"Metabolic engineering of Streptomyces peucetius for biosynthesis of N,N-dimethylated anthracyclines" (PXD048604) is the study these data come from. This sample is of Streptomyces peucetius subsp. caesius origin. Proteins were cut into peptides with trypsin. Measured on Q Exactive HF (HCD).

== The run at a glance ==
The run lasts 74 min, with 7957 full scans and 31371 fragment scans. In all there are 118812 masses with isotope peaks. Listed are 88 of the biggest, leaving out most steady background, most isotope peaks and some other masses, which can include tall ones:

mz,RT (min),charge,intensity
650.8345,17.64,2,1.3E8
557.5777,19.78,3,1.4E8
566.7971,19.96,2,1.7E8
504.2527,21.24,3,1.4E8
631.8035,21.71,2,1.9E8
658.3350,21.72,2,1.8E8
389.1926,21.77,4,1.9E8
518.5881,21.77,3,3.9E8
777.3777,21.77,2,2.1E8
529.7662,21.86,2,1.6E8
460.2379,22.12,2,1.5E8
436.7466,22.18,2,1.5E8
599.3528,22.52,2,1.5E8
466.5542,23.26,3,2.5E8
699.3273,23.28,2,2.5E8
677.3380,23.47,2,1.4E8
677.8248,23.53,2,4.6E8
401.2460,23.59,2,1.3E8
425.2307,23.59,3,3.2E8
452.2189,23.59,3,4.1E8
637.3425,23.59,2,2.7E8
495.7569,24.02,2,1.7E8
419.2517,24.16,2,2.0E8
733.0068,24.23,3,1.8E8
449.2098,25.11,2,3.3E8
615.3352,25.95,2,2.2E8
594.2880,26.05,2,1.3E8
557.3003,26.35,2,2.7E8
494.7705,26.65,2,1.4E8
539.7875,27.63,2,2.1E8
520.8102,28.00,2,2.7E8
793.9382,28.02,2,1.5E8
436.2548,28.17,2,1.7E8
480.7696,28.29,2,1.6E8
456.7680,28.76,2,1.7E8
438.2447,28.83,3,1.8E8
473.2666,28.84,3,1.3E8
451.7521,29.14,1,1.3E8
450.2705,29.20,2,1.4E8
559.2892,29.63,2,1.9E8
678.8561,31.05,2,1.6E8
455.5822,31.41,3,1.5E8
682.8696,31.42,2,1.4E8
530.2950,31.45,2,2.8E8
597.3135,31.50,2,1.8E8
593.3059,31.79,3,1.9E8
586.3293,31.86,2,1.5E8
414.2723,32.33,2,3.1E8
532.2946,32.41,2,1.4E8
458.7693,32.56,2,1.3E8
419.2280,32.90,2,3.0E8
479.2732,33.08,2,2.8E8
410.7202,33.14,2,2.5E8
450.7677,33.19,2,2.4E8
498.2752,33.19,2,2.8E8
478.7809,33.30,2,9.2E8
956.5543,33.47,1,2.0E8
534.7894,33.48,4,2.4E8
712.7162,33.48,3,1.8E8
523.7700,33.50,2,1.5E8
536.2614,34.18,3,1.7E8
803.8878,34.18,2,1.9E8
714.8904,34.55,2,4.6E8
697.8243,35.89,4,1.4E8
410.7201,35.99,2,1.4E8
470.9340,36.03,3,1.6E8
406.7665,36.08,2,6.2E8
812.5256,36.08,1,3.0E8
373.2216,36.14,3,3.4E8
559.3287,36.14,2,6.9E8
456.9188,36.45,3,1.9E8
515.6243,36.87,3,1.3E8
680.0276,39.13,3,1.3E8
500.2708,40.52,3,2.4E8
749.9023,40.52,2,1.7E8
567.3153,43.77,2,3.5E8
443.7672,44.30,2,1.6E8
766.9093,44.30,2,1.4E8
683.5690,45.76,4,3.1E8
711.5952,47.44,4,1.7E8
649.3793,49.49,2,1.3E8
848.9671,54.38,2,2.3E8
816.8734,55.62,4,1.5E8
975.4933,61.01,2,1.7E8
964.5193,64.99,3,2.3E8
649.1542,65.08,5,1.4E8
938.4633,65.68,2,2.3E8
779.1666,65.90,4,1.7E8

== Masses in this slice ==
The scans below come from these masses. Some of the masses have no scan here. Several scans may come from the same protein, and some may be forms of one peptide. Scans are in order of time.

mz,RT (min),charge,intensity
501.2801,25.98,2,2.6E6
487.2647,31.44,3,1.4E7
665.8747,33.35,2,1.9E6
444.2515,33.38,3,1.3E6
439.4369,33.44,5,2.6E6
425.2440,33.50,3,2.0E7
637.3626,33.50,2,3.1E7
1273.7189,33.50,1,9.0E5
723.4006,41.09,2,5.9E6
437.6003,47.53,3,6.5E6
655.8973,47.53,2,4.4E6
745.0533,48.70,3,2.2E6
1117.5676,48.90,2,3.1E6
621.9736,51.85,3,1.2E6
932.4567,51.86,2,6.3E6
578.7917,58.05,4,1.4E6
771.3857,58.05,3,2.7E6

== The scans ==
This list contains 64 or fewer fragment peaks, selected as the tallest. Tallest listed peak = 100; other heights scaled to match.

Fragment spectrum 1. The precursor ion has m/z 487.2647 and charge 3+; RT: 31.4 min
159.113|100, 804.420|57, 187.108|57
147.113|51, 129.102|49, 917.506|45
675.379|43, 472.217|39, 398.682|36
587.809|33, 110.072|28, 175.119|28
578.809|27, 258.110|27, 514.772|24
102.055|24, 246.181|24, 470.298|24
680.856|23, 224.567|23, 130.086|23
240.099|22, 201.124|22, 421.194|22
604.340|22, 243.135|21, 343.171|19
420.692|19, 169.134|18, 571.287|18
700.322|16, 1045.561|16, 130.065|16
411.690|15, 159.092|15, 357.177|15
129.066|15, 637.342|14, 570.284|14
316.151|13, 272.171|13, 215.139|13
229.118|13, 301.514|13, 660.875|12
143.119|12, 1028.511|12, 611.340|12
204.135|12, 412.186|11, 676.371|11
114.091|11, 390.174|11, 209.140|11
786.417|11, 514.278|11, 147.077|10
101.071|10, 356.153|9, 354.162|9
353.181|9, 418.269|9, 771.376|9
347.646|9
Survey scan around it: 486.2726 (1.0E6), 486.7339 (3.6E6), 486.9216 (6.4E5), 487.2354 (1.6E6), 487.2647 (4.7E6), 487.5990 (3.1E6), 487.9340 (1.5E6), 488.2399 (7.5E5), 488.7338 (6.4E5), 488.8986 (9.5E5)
Explained peaks: 147.113: y1 +K, 604.340: y5, 675.379: y6 +A, 804.420: y7 +E, 917.506: y8 +L, 1045.561: y9 +Q, 587.809: y10++ +E, 637.342: y11++ +V, 680.856: y12++ +S, 187.108: b2 +VS, 129.102: y1-H2O, 130.086: y1-NH3, 786.417: y7-H2O, 514.278: y9-H2O++, 514.772: y9-NH3++, 578.809: y10-H2O++, 159.113: a2, 201.124: int. VE-CO, 215.139: int. LE-CO, 229.118: int. VE, 240.099: int. EQ-H2O, 243.135: int. LE, 258.110: int. EQ, 316.151: int. SVE, 357.177: int. VEQ, 101.071: immonium Q, 102.055: immonium E
Best candidate: VSVEQLEAARTEK
Probability correct: 99%
From: Aminotransferase (OGH68_21660, A0ABY6IA23)

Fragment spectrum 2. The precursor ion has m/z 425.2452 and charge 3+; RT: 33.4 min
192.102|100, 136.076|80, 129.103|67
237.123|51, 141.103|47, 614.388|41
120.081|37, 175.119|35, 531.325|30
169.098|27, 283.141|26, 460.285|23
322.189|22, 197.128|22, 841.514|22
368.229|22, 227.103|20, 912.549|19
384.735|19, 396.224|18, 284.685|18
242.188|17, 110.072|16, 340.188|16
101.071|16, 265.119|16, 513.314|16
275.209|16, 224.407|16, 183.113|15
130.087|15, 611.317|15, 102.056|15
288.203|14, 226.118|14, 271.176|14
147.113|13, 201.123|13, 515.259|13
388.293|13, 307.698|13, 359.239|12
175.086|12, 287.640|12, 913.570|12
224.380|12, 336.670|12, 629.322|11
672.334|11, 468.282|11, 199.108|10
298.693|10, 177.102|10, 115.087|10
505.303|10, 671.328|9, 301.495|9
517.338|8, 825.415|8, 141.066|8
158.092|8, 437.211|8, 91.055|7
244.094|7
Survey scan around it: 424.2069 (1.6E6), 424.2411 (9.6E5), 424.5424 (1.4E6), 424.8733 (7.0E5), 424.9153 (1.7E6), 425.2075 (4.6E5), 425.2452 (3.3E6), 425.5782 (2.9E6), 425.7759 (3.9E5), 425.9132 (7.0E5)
Explained peaks: 147.113: y1 +K, 275.209: y2 +K, 388.293: y3 +L, 517.338: y4 +E, 614.388: y5 +P, 307.698: y5++, 841.514: y8 +GGL, 912.549: y9 +A, 505.303: y10++ +P, 265.119: b2 +YT, 129.103: y1-H2O, 130.087: y1-NH3, 298.693: y5-H2O++, 237.123: a2, 226.118: int. PAG, 283.141: int. PAGG, 340.188: int. LPE, 396.224: int. PAGGL, 468.282: int. PELK, 102.056: immonium E, 136.076: immonium Y
Best candidate: YTPAGGLPELKK
Probability correct: 99%
From: Aminotransferase (OGH68_21660, A0ABY6IA23)

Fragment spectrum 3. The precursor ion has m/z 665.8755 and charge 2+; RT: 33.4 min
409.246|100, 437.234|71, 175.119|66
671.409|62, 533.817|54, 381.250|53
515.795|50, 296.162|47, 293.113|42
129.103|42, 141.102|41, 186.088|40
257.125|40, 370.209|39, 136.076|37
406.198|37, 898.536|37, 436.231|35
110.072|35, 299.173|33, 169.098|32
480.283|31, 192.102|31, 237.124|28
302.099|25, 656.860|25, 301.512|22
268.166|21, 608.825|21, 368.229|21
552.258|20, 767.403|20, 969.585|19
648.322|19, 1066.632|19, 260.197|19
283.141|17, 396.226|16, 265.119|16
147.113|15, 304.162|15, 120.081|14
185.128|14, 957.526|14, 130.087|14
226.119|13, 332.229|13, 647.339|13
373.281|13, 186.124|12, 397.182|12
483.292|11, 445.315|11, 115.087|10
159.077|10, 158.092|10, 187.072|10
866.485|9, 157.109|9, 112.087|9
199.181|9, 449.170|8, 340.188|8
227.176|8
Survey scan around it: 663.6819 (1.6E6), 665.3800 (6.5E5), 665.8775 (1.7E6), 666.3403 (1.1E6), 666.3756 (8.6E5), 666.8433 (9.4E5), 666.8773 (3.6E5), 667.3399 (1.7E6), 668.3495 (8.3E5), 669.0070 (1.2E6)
Relative to scan 2, this peptide measures about 57.02 Da heavier. Shared peaks include that scan's b2 and y1. Shifted by that mass: scan 2's y2 to 332.229, y3 to 445.315, y5 to 671.409, y8 to 898.536, y9 to 969.585.
Explained peaks: 147.113: y1 +K, 332.229: y2 +K(cam), 445.315: y3 +L, 671.409: y5 +PE, 898.536: y8 +GGL, 969.585: y9 +A, 1066.632: y10 +P, 533.817: y10++, 265.119: b2 +YT, 129.103: y1-H2O, 130.087: y1-NH3, 237.124: a2, 656.860: parent-H2O++, 186.088: int. AGG, 226.119: int. PAG, 268.166: int. GLP, 283.141: int. PAGG, 299.173: int. AGGL, 340.188: int. LPE, 396.226: int. PAGGL, 136.076: immonium Y
Best candidate: YTPAGGLPELK(cam)K
Probability correct: 90%
From: Aminotransferase (OGH68_21660, A0ABY6IA23)

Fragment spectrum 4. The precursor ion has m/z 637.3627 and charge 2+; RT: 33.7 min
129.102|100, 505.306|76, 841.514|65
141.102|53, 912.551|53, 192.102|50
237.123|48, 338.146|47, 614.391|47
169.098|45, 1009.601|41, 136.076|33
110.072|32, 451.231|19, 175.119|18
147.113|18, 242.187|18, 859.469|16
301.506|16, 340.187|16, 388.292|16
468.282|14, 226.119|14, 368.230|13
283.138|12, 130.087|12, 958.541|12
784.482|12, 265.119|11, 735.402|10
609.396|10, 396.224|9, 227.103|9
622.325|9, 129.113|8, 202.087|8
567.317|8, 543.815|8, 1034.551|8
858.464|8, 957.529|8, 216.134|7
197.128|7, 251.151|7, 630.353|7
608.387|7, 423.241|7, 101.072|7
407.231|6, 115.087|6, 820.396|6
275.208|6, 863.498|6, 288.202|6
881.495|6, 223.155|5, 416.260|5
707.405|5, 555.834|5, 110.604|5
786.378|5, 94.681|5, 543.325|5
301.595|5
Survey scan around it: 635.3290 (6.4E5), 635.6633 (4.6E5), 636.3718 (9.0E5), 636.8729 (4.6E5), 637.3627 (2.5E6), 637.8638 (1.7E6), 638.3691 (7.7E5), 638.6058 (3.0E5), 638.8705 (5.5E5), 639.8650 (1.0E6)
Same neutral mass as scan 2, at another charge and at about the same time. The peaks in common include scan 2's b2, y1, y2, y3, y5, y8, y9 and y10++.
Explained peaks: 147.113: y1 +K, 275.208: y2 +K, 388.292: y3 +L, 614.391: y5 +PE, 784.482: y7 +GL, 841.514: y8 +G, 912.551: y9 +A, 1009.601: y10 +P, 505.306: y10++, 555.834: y11++ +T, 265.119: b2 +YT, 129.102: y1-H2O, 130.087: y1-NH3, 237.123: a2, 226.119: int. PAG, 283.138: int. PAGG, 340.187: int. LPE, 396.224: int. PAGGL, 468.282: int. PELK, 136.076: immonium Y
Best candidate: YTPAGGLPELKK
Probability correct: 99%
From: Aminotransferase (OGH68_21660, A0ABY6IA23)

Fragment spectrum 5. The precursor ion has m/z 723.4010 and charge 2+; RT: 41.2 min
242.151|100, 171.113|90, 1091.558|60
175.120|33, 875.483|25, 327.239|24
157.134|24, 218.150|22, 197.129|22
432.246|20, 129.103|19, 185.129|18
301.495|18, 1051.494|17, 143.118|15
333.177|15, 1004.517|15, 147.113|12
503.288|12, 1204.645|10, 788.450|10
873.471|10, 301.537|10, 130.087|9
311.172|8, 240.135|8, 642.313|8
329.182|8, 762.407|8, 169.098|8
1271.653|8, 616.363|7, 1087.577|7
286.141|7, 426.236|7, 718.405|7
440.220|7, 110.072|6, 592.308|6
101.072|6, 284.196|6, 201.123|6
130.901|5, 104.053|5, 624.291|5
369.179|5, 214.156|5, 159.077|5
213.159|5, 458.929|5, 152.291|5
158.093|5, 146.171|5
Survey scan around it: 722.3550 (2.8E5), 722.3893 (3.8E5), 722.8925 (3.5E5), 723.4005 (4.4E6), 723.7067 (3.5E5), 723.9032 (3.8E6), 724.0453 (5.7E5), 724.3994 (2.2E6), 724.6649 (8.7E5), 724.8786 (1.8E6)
Explained peaks: 147.113: y1 +K, 218.150: y2 +A, 333.177: y3 +D, 432.246: y4 +V, 503.288: y5 +A, 616.363: y6 +L, 788.450: y8 +AT, 875.483: y9 +S, 1004.517: y10 +E, 1091.558: y11 +S, 1204.645: y12 +I, 171.113: b2 +IG, 242.151: b3 +A, 129.103: y1-H2O, 130.087: y1-NH3, 201.123: y2-NH3, 143.118: a2, 214.156: a3, 157.134: int. AI-CO, 159.077: int. SA, 185.129: int. AI, 284.196: int. LAV, 286.141: int. AVD, 329.182: int. GAIS
Best candidate: IGAISESATLAVDAK
Probability correct: 99%
From: Aminotransferase (OGH68_21660, A0ABY6IA23)

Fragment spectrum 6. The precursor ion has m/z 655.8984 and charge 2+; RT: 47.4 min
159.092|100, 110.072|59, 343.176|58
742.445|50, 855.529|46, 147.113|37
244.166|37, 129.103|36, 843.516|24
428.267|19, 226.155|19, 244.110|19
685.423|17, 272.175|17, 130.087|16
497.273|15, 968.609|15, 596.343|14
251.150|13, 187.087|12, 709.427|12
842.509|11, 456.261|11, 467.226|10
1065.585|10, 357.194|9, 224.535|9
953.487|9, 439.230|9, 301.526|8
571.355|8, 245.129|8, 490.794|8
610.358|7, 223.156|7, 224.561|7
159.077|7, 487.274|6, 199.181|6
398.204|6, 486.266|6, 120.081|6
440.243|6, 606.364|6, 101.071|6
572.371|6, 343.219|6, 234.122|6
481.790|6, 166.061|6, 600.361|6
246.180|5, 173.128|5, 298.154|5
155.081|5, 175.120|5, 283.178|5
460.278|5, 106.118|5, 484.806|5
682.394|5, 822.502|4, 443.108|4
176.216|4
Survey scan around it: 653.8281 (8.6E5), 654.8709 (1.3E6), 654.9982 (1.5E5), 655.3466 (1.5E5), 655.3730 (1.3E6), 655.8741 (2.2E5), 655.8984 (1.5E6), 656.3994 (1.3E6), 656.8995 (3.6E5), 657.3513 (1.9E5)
Explained peaks: 147.113: y1 +K, 246.180: y2 +V, 460.278: y4 +DV, 685.423: y6 +PK, 343.219: y6++, 742.445: y7 +G, 855.529: y8 +I, 428.267: y8++, 968.609: y9 +I, 484.806: y9++, 606.364: y11++ +GW, 343.176: b3 +VGW, 456.261: b4 +I, 130.087: y1-NH3, 571.355: y5-NH3, 129.103: a2, 155.081: int. GP, 226.155: int. PK, 244.110: int. GW, 283.178: int. GPK, 357.194: int. GWI, 398.204: int. GPKD, 159.092: immonium W
Best candidate: VGWIIGPKDVVK
Probability correct: 99%
From: Aminotransferase (OGH68_21660, A0ABY6IA23)

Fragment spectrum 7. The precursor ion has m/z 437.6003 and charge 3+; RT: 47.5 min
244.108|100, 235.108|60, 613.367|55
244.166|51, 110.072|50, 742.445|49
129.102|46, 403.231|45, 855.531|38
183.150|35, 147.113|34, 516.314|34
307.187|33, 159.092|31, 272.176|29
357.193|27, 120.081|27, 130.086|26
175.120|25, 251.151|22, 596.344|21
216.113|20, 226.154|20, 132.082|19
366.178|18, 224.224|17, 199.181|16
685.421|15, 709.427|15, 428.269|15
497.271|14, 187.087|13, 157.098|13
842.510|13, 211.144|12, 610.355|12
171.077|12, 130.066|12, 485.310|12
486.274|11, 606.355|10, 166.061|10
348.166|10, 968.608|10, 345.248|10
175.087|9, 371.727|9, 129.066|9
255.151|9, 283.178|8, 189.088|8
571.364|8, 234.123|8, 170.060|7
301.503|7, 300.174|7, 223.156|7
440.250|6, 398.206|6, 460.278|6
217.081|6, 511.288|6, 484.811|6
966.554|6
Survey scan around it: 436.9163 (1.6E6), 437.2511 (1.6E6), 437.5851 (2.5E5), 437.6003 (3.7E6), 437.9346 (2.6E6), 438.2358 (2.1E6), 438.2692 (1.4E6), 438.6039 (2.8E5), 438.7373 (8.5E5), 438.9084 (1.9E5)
Same neutral mass as scan 6, in a different charge state and at about the same time. Recurring here: that scan's y4, y6, y7, y8, y8++, y9, y9++ and y11++.
Explained peaks: 147.113: y1 +K, 345.248: y3 +VV, 460.278: y4 +D, 685.421: y6 +PK, 742.445: y7 +G, 371.727: y7++, 855.531: y8 +I, 428.269: y8++, 968.608: y9 +I, 484.811: y9++, 606.355: y11++ +GW, 157.098: b2 +VG, 966.554: b9, 130.086: y1-NH3, 129.102: a2, 283.178: int. GPK, 357.193: int. GWI, 398.206: int. GPKD, 440.250: int. PKDV, 159.092: immonium W
Best candidate: VGWIIGPKDVVK
Probability correct: 99%
From: Aminotransferase (OGH68_21660, A0ABY6IA23)

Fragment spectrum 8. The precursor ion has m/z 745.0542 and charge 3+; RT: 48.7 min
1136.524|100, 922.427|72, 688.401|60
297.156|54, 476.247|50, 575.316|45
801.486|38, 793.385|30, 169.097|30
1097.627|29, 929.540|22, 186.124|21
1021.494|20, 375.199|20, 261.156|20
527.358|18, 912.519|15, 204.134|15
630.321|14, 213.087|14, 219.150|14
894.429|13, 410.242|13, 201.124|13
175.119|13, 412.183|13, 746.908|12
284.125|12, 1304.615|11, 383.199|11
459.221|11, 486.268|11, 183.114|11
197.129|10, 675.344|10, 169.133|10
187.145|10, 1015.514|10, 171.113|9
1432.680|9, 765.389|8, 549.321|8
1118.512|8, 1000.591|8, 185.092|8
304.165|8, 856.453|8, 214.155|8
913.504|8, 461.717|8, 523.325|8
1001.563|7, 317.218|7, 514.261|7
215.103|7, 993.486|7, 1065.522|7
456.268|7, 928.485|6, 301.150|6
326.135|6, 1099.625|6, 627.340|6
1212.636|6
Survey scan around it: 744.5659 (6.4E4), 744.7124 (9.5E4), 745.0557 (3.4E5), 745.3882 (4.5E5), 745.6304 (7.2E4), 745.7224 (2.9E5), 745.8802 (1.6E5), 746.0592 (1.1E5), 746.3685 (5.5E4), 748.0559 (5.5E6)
Explained peaks: 204.134: y2 +GK, 261.156: y3 +G, 375.199: y4 +N, 476.247: y5 +T, 575.316: y6 +V, 688.401: y7 +L, 801.486: y8 +I, 929.540: y9 +Q, 1097.627: y11 +PA, 549.321: y11++, 186.124: b3++ +TLR, 486.268: b4 +D, 630.321: b6 +SG, 793.385: b7 +Y, 922.427: b8 +E, 461.717: b8++, 1021.494: b9 +V, 1136.524: b10 +D, 1304.615: b12 +PA, 1432.680: b13 +Q, 1015.514: b19++, 459.221: y5-NH3, 912.519: y9-NH3, 456.268: y9-H2O++, 197.129: b2-H2O, 1118.512: b10-H2O, 187.145: a2, 765.389: a7, 894.429: a8, 169.097: int. PA, 183.114: int. VT-H2O, 185.092: int. DP-CO, 201.124: int. VT, 213.087: int. DP, 215.103: int. VD, 284.125: int. DPA, 297.156: int. PAQ, 410.242: int. PAQI, 412.183: int. DPAQ, 523.325: int. PAQIL
Best candidate: TLRDSGYEVDPAQILVTNGGK
Probability correct: 99%
From: Aminotransferase (OGH68_21660, A0ABY6IA23)

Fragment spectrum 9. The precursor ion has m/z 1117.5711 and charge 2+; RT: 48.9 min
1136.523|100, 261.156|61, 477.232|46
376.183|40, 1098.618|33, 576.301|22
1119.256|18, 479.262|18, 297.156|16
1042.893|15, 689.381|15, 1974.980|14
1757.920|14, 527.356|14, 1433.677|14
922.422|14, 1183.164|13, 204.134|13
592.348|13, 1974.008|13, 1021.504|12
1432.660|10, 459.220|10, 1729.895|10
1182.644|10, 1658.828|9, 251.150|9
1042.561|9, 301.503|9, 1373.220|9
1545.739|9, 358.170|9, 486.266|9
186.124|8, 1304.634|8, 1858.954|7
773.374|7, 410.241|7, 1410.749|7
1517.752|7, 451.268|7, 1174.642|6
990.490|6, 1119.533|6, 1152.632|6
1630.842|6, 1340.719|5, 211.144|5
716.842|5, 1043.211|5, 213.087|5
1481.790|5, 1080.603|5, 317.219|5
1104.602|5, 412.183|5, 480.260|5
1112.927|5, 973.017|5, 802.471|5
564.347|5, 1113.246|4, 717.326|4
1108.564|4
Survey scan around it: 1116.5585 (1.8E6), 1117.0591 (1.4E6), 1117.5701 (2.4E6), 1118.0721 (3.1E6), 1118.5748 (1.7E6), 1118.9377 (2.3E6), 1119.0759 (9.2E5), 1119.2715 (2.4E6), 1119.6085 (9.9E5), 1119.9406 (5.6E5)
Relative to scan 8, the neutral mass is about 0.99 Da heavier. The peaks in common include scan 8's b4, b8, b9, b10, b12, b13, y2 and y3. Moved by the same mass: scan 8's y4 to 376.183, y5 to 477.232, y6 to 576.301, y7 to 689.381, y8 to 802.471.
Explained peaks: 204.134: y2 +GK, 261.156: y3 +G, 376.183: y4 +N(deam), 477.232: y5 +T, 576.301: y6 +V, 689.381: y7 +L, 802.471: y8 +I, 1098.618: y11 +PAQ, 486.266: b4, 922.422: b8, 1021.504: b9 +V, 1136.523: b10 +D, 1304.634: b12 +PA, 1432.660: b13 +Q, 716.842: b13++, 1545.739: b14 +I, 773.374: b14++, 1658.828: b15 +L, 1757.920: b16 +V, 1858.954: b17 +T, 1974.008: b18 +N(deam), 186.124: y2-H2O, 358.170: y4-H2O, 459.220: y5-H2O, 1080.603: y11-H2O, 1517.752: a14, 1630.842: a15, 1108.564: parent-H2O++, 213.087: int. DP, 297.156: int. PAQ, 410.241: int. PAQI, 412.183: int. DPAQ
Best candidate: TLRDSGYEVDPAQILVTN(deam)GGK
Probability correct: 99%
From: Aminotransferase (OGH68_21660, A0ABY6IA23)

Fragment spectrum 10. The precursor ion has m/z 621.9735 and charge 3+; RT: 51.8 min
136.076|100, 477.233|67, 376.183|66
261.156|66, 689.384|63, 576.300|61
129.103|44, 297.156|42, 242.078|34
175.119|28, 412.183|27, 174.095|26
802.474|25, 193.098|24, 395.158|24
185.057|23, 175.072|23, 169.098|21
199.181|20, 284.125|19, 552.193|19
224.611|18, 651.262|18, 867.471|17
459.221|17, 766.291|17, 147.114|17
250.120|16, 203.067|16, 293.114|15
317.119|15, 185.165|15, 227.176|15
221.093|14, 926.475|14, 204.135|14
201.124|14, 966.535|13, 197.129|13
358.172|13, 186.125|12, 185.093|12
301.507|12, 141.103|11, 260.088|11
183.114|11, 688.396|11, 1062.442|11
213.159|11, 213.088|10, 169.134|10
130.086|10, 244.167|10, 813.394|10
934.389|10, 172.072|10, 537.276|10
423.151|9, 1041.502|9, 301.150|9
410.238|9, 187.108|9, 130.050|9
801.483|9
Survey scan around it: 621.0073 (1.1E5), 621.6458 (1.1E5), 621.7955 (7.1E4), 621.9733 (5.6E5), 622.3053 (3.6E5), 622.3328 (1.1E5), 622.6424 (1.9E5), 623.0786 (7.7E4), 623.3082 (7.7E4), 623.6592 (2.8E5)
Against scan 9, this peptide measures about 370.23 Da lighter. Recurring here: scan 9's y2, y3, y4, y5, y6, y7 and y8. Moved by the same mass: that scan's b8 to 552.193 (b5 here), b9 to 651.262 (b6 here), b10 to 766.291 (b7 here), b12 to 934.389 (b9 here), b13 to 1062.442 (b10 here).
Explained peaks: 147.114: y1 +K, 204.135: y2 +G, 261.156: y3 +G, 376.183: y4 +N(deam), 477.233: y5 +T, 576.300: y6 +V, 689.384: y7 +L, 802.474: y8 +I, 203.067: b2 +DS, 260.088: b3 +G, 423.151: b4 +Y, 552.193: b5 +E, 651.262: b6 +V, 766.291: b7 +D, 934.389: b9 +PA, 1062.442: b10 +Q, 129.103: y1-H2O, 130.086: y1-NH3, 186.125: y2-H2O, 187.108: y2-NH3, 358.172: y4-H2O, 459.221: y5-H2O, 185.057: b2-H2O, 242.078: b3-H2O, 175.072: a2, 395.158: a4, 141.103: int. PA-CO, 169.098: int. PA, 183.114: int. VT-H2O, 185.093: int. DP-CO, 185.165: int. LV-CO, 193.098: int. GY-CO, 199.181: int. IL-CO, 201.124: int. VT, 213.088: int. DP, 213.159: int. LV, 221.093: int. GY, 227.176: int. IL, 284.125: int. DPA, 293.114: int. YE, 297.156: int. PAQ, 410.238: int. PAQI, 412.183: int. DPAQ, 136.076: immonium Y
Best candidate: DSGYEVDPAQILVTN(deam)GGK
Probability correct: 99%
From: Aminotransferase (OGH68_21660, A0ABY6IA23)

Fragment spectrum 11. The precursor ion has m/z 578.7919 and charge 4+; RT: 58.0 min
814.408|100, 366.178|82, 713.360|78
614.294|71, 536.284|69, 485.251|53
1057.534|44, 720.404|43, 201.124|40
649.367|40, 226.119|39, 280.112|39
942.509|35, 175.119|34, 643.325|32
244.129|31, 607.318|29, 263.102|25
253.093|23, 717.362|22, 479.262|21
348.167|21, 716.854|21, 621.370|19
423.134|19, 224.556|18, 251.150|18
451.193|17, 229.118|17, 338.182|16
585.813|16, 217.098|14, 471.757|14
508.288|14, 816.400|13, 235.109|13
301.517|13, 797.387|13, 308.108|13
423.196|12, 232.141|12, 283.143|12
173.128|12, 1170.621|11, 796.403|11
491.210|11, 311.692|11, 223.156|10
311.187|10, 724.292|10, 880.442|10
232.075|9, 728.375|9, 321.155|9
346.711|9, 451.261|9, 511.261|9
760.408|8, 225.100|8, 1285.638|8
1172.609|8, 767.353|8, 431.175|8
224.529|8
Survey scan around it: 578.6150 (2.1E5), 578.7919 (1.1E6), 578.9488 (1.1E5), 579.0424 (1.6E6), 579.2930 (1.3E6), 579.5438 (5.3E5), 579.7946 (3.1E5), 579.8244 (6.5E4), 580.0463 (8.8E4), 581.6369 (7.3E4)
Explained peaks: 175.119: y1 +R, 338.182: y2 +Y, 485.251: y3 +F, 614.294: y4 +E, 713.360: y5 +V, 814.408: y6 +T, 942.509: y7 +K, 471.757: y7++, 1057.534: y8 +D, 1170.621: y9 +L, 585.813: y9++, 1285.638: y10 +D, 643.325: y10++, 716.854: y11++ +F, 229.118: b2 +ID, 366.178: b3 +H, 479.262: b4 +I, 536.284: b5 +G, 649.367: b6 +I, 720.404: b7 +A, 880.442: b8 +C(cam), 321.155: y2-NH3, 796.403: y6-H2O, 797.387: y6-NH3, 348.167: b3-H2O, 201.124: a2, 508.288: a5, 621.370: a6, 223.156: int. HI-CO, 225.100: int. DH-CO, 232.075: int. AC(cam), 235.109: int. FD-CO, 244.129: int. DK, 251.150: int. HI, 253.093: int. DH, 263.102: int. FD, 280.112: int. C(cam)F-CO, 308.108: int. C(cam)F, 423.134: int. C(cam)FD, 423.196: int. DHIG, 717.362: y11++ isotope
Best candidate: IDHIGIAC(cam)FDLDKTVEFYR
Probability correct: 99%

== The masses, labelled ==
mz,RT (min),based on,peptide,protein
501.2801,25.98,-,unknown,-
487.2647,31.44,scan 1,VSVEQLEAARTEK,Aminotransferase (A0ABY6IA23)
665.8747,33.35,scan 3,YTPAGGLPELK(cam)K,Aminotransferase (A0ABY6IA23)
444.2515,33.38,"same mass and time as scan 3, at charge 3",YTPAGGLPELK(cam)K,Aminotransferase (A0ABY6IA23)
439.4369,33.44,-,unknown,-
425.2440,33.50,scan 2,YTPAGGLPELKK,Aminotransferase (A0ABY6IA23)
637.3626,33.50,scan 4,YTPAGGLPELKK,Aminotransferase (A0ABY6IA23)
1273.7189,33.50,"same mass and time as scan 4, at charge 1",YTPAGGLPELKK,Aminotransferase (A0ABY6IA23)
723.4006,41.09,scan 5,IGAISESATLAVDAK,Aminotransferase (A0ABY6IA23)
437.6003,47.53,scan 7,VGWIIGPKDVVK,Aminotransferase (A0ABY6IA23)
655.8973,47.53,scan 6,VGWIIGPKDVVK,Aminotransferase (A0ABY6IA23)
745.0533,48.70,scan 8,TLRDSGYEVDPAQILVTNGGK,Aminotransferase (A0ABY6IA23)
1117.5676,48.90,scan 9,TLRDSGYEVDPAQILVTN(deam)GGK,Aminotransferase (A0ABY6IA23)
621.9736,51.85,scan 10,DSGYEVDPAQILVTN(deam)GGK,Aminotransferase (A0ABY6IA23)
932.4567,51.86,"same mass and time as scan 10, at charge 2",DSGYEVDPAQILVTN(deam)GGK,Aminotransferase (A0ABY6IA23)
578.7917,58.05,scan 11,IDHIGIAC(cam)FDLDKTVEFYR,-
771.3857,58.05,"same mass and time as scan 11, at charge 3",IDHIGIAC(cam)FDLDKTVEFYR,-

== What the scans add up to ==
- Scans 1, 2, 3, 4, 5, 6, 7, 8, 9 and 10: 6 peptides of Aminotransferase (OGH68_21660, A0ABY6IA23). These scans cover residues 16-30, 73-84, 90-110, 161-173 and 256-267 of its 408 residues.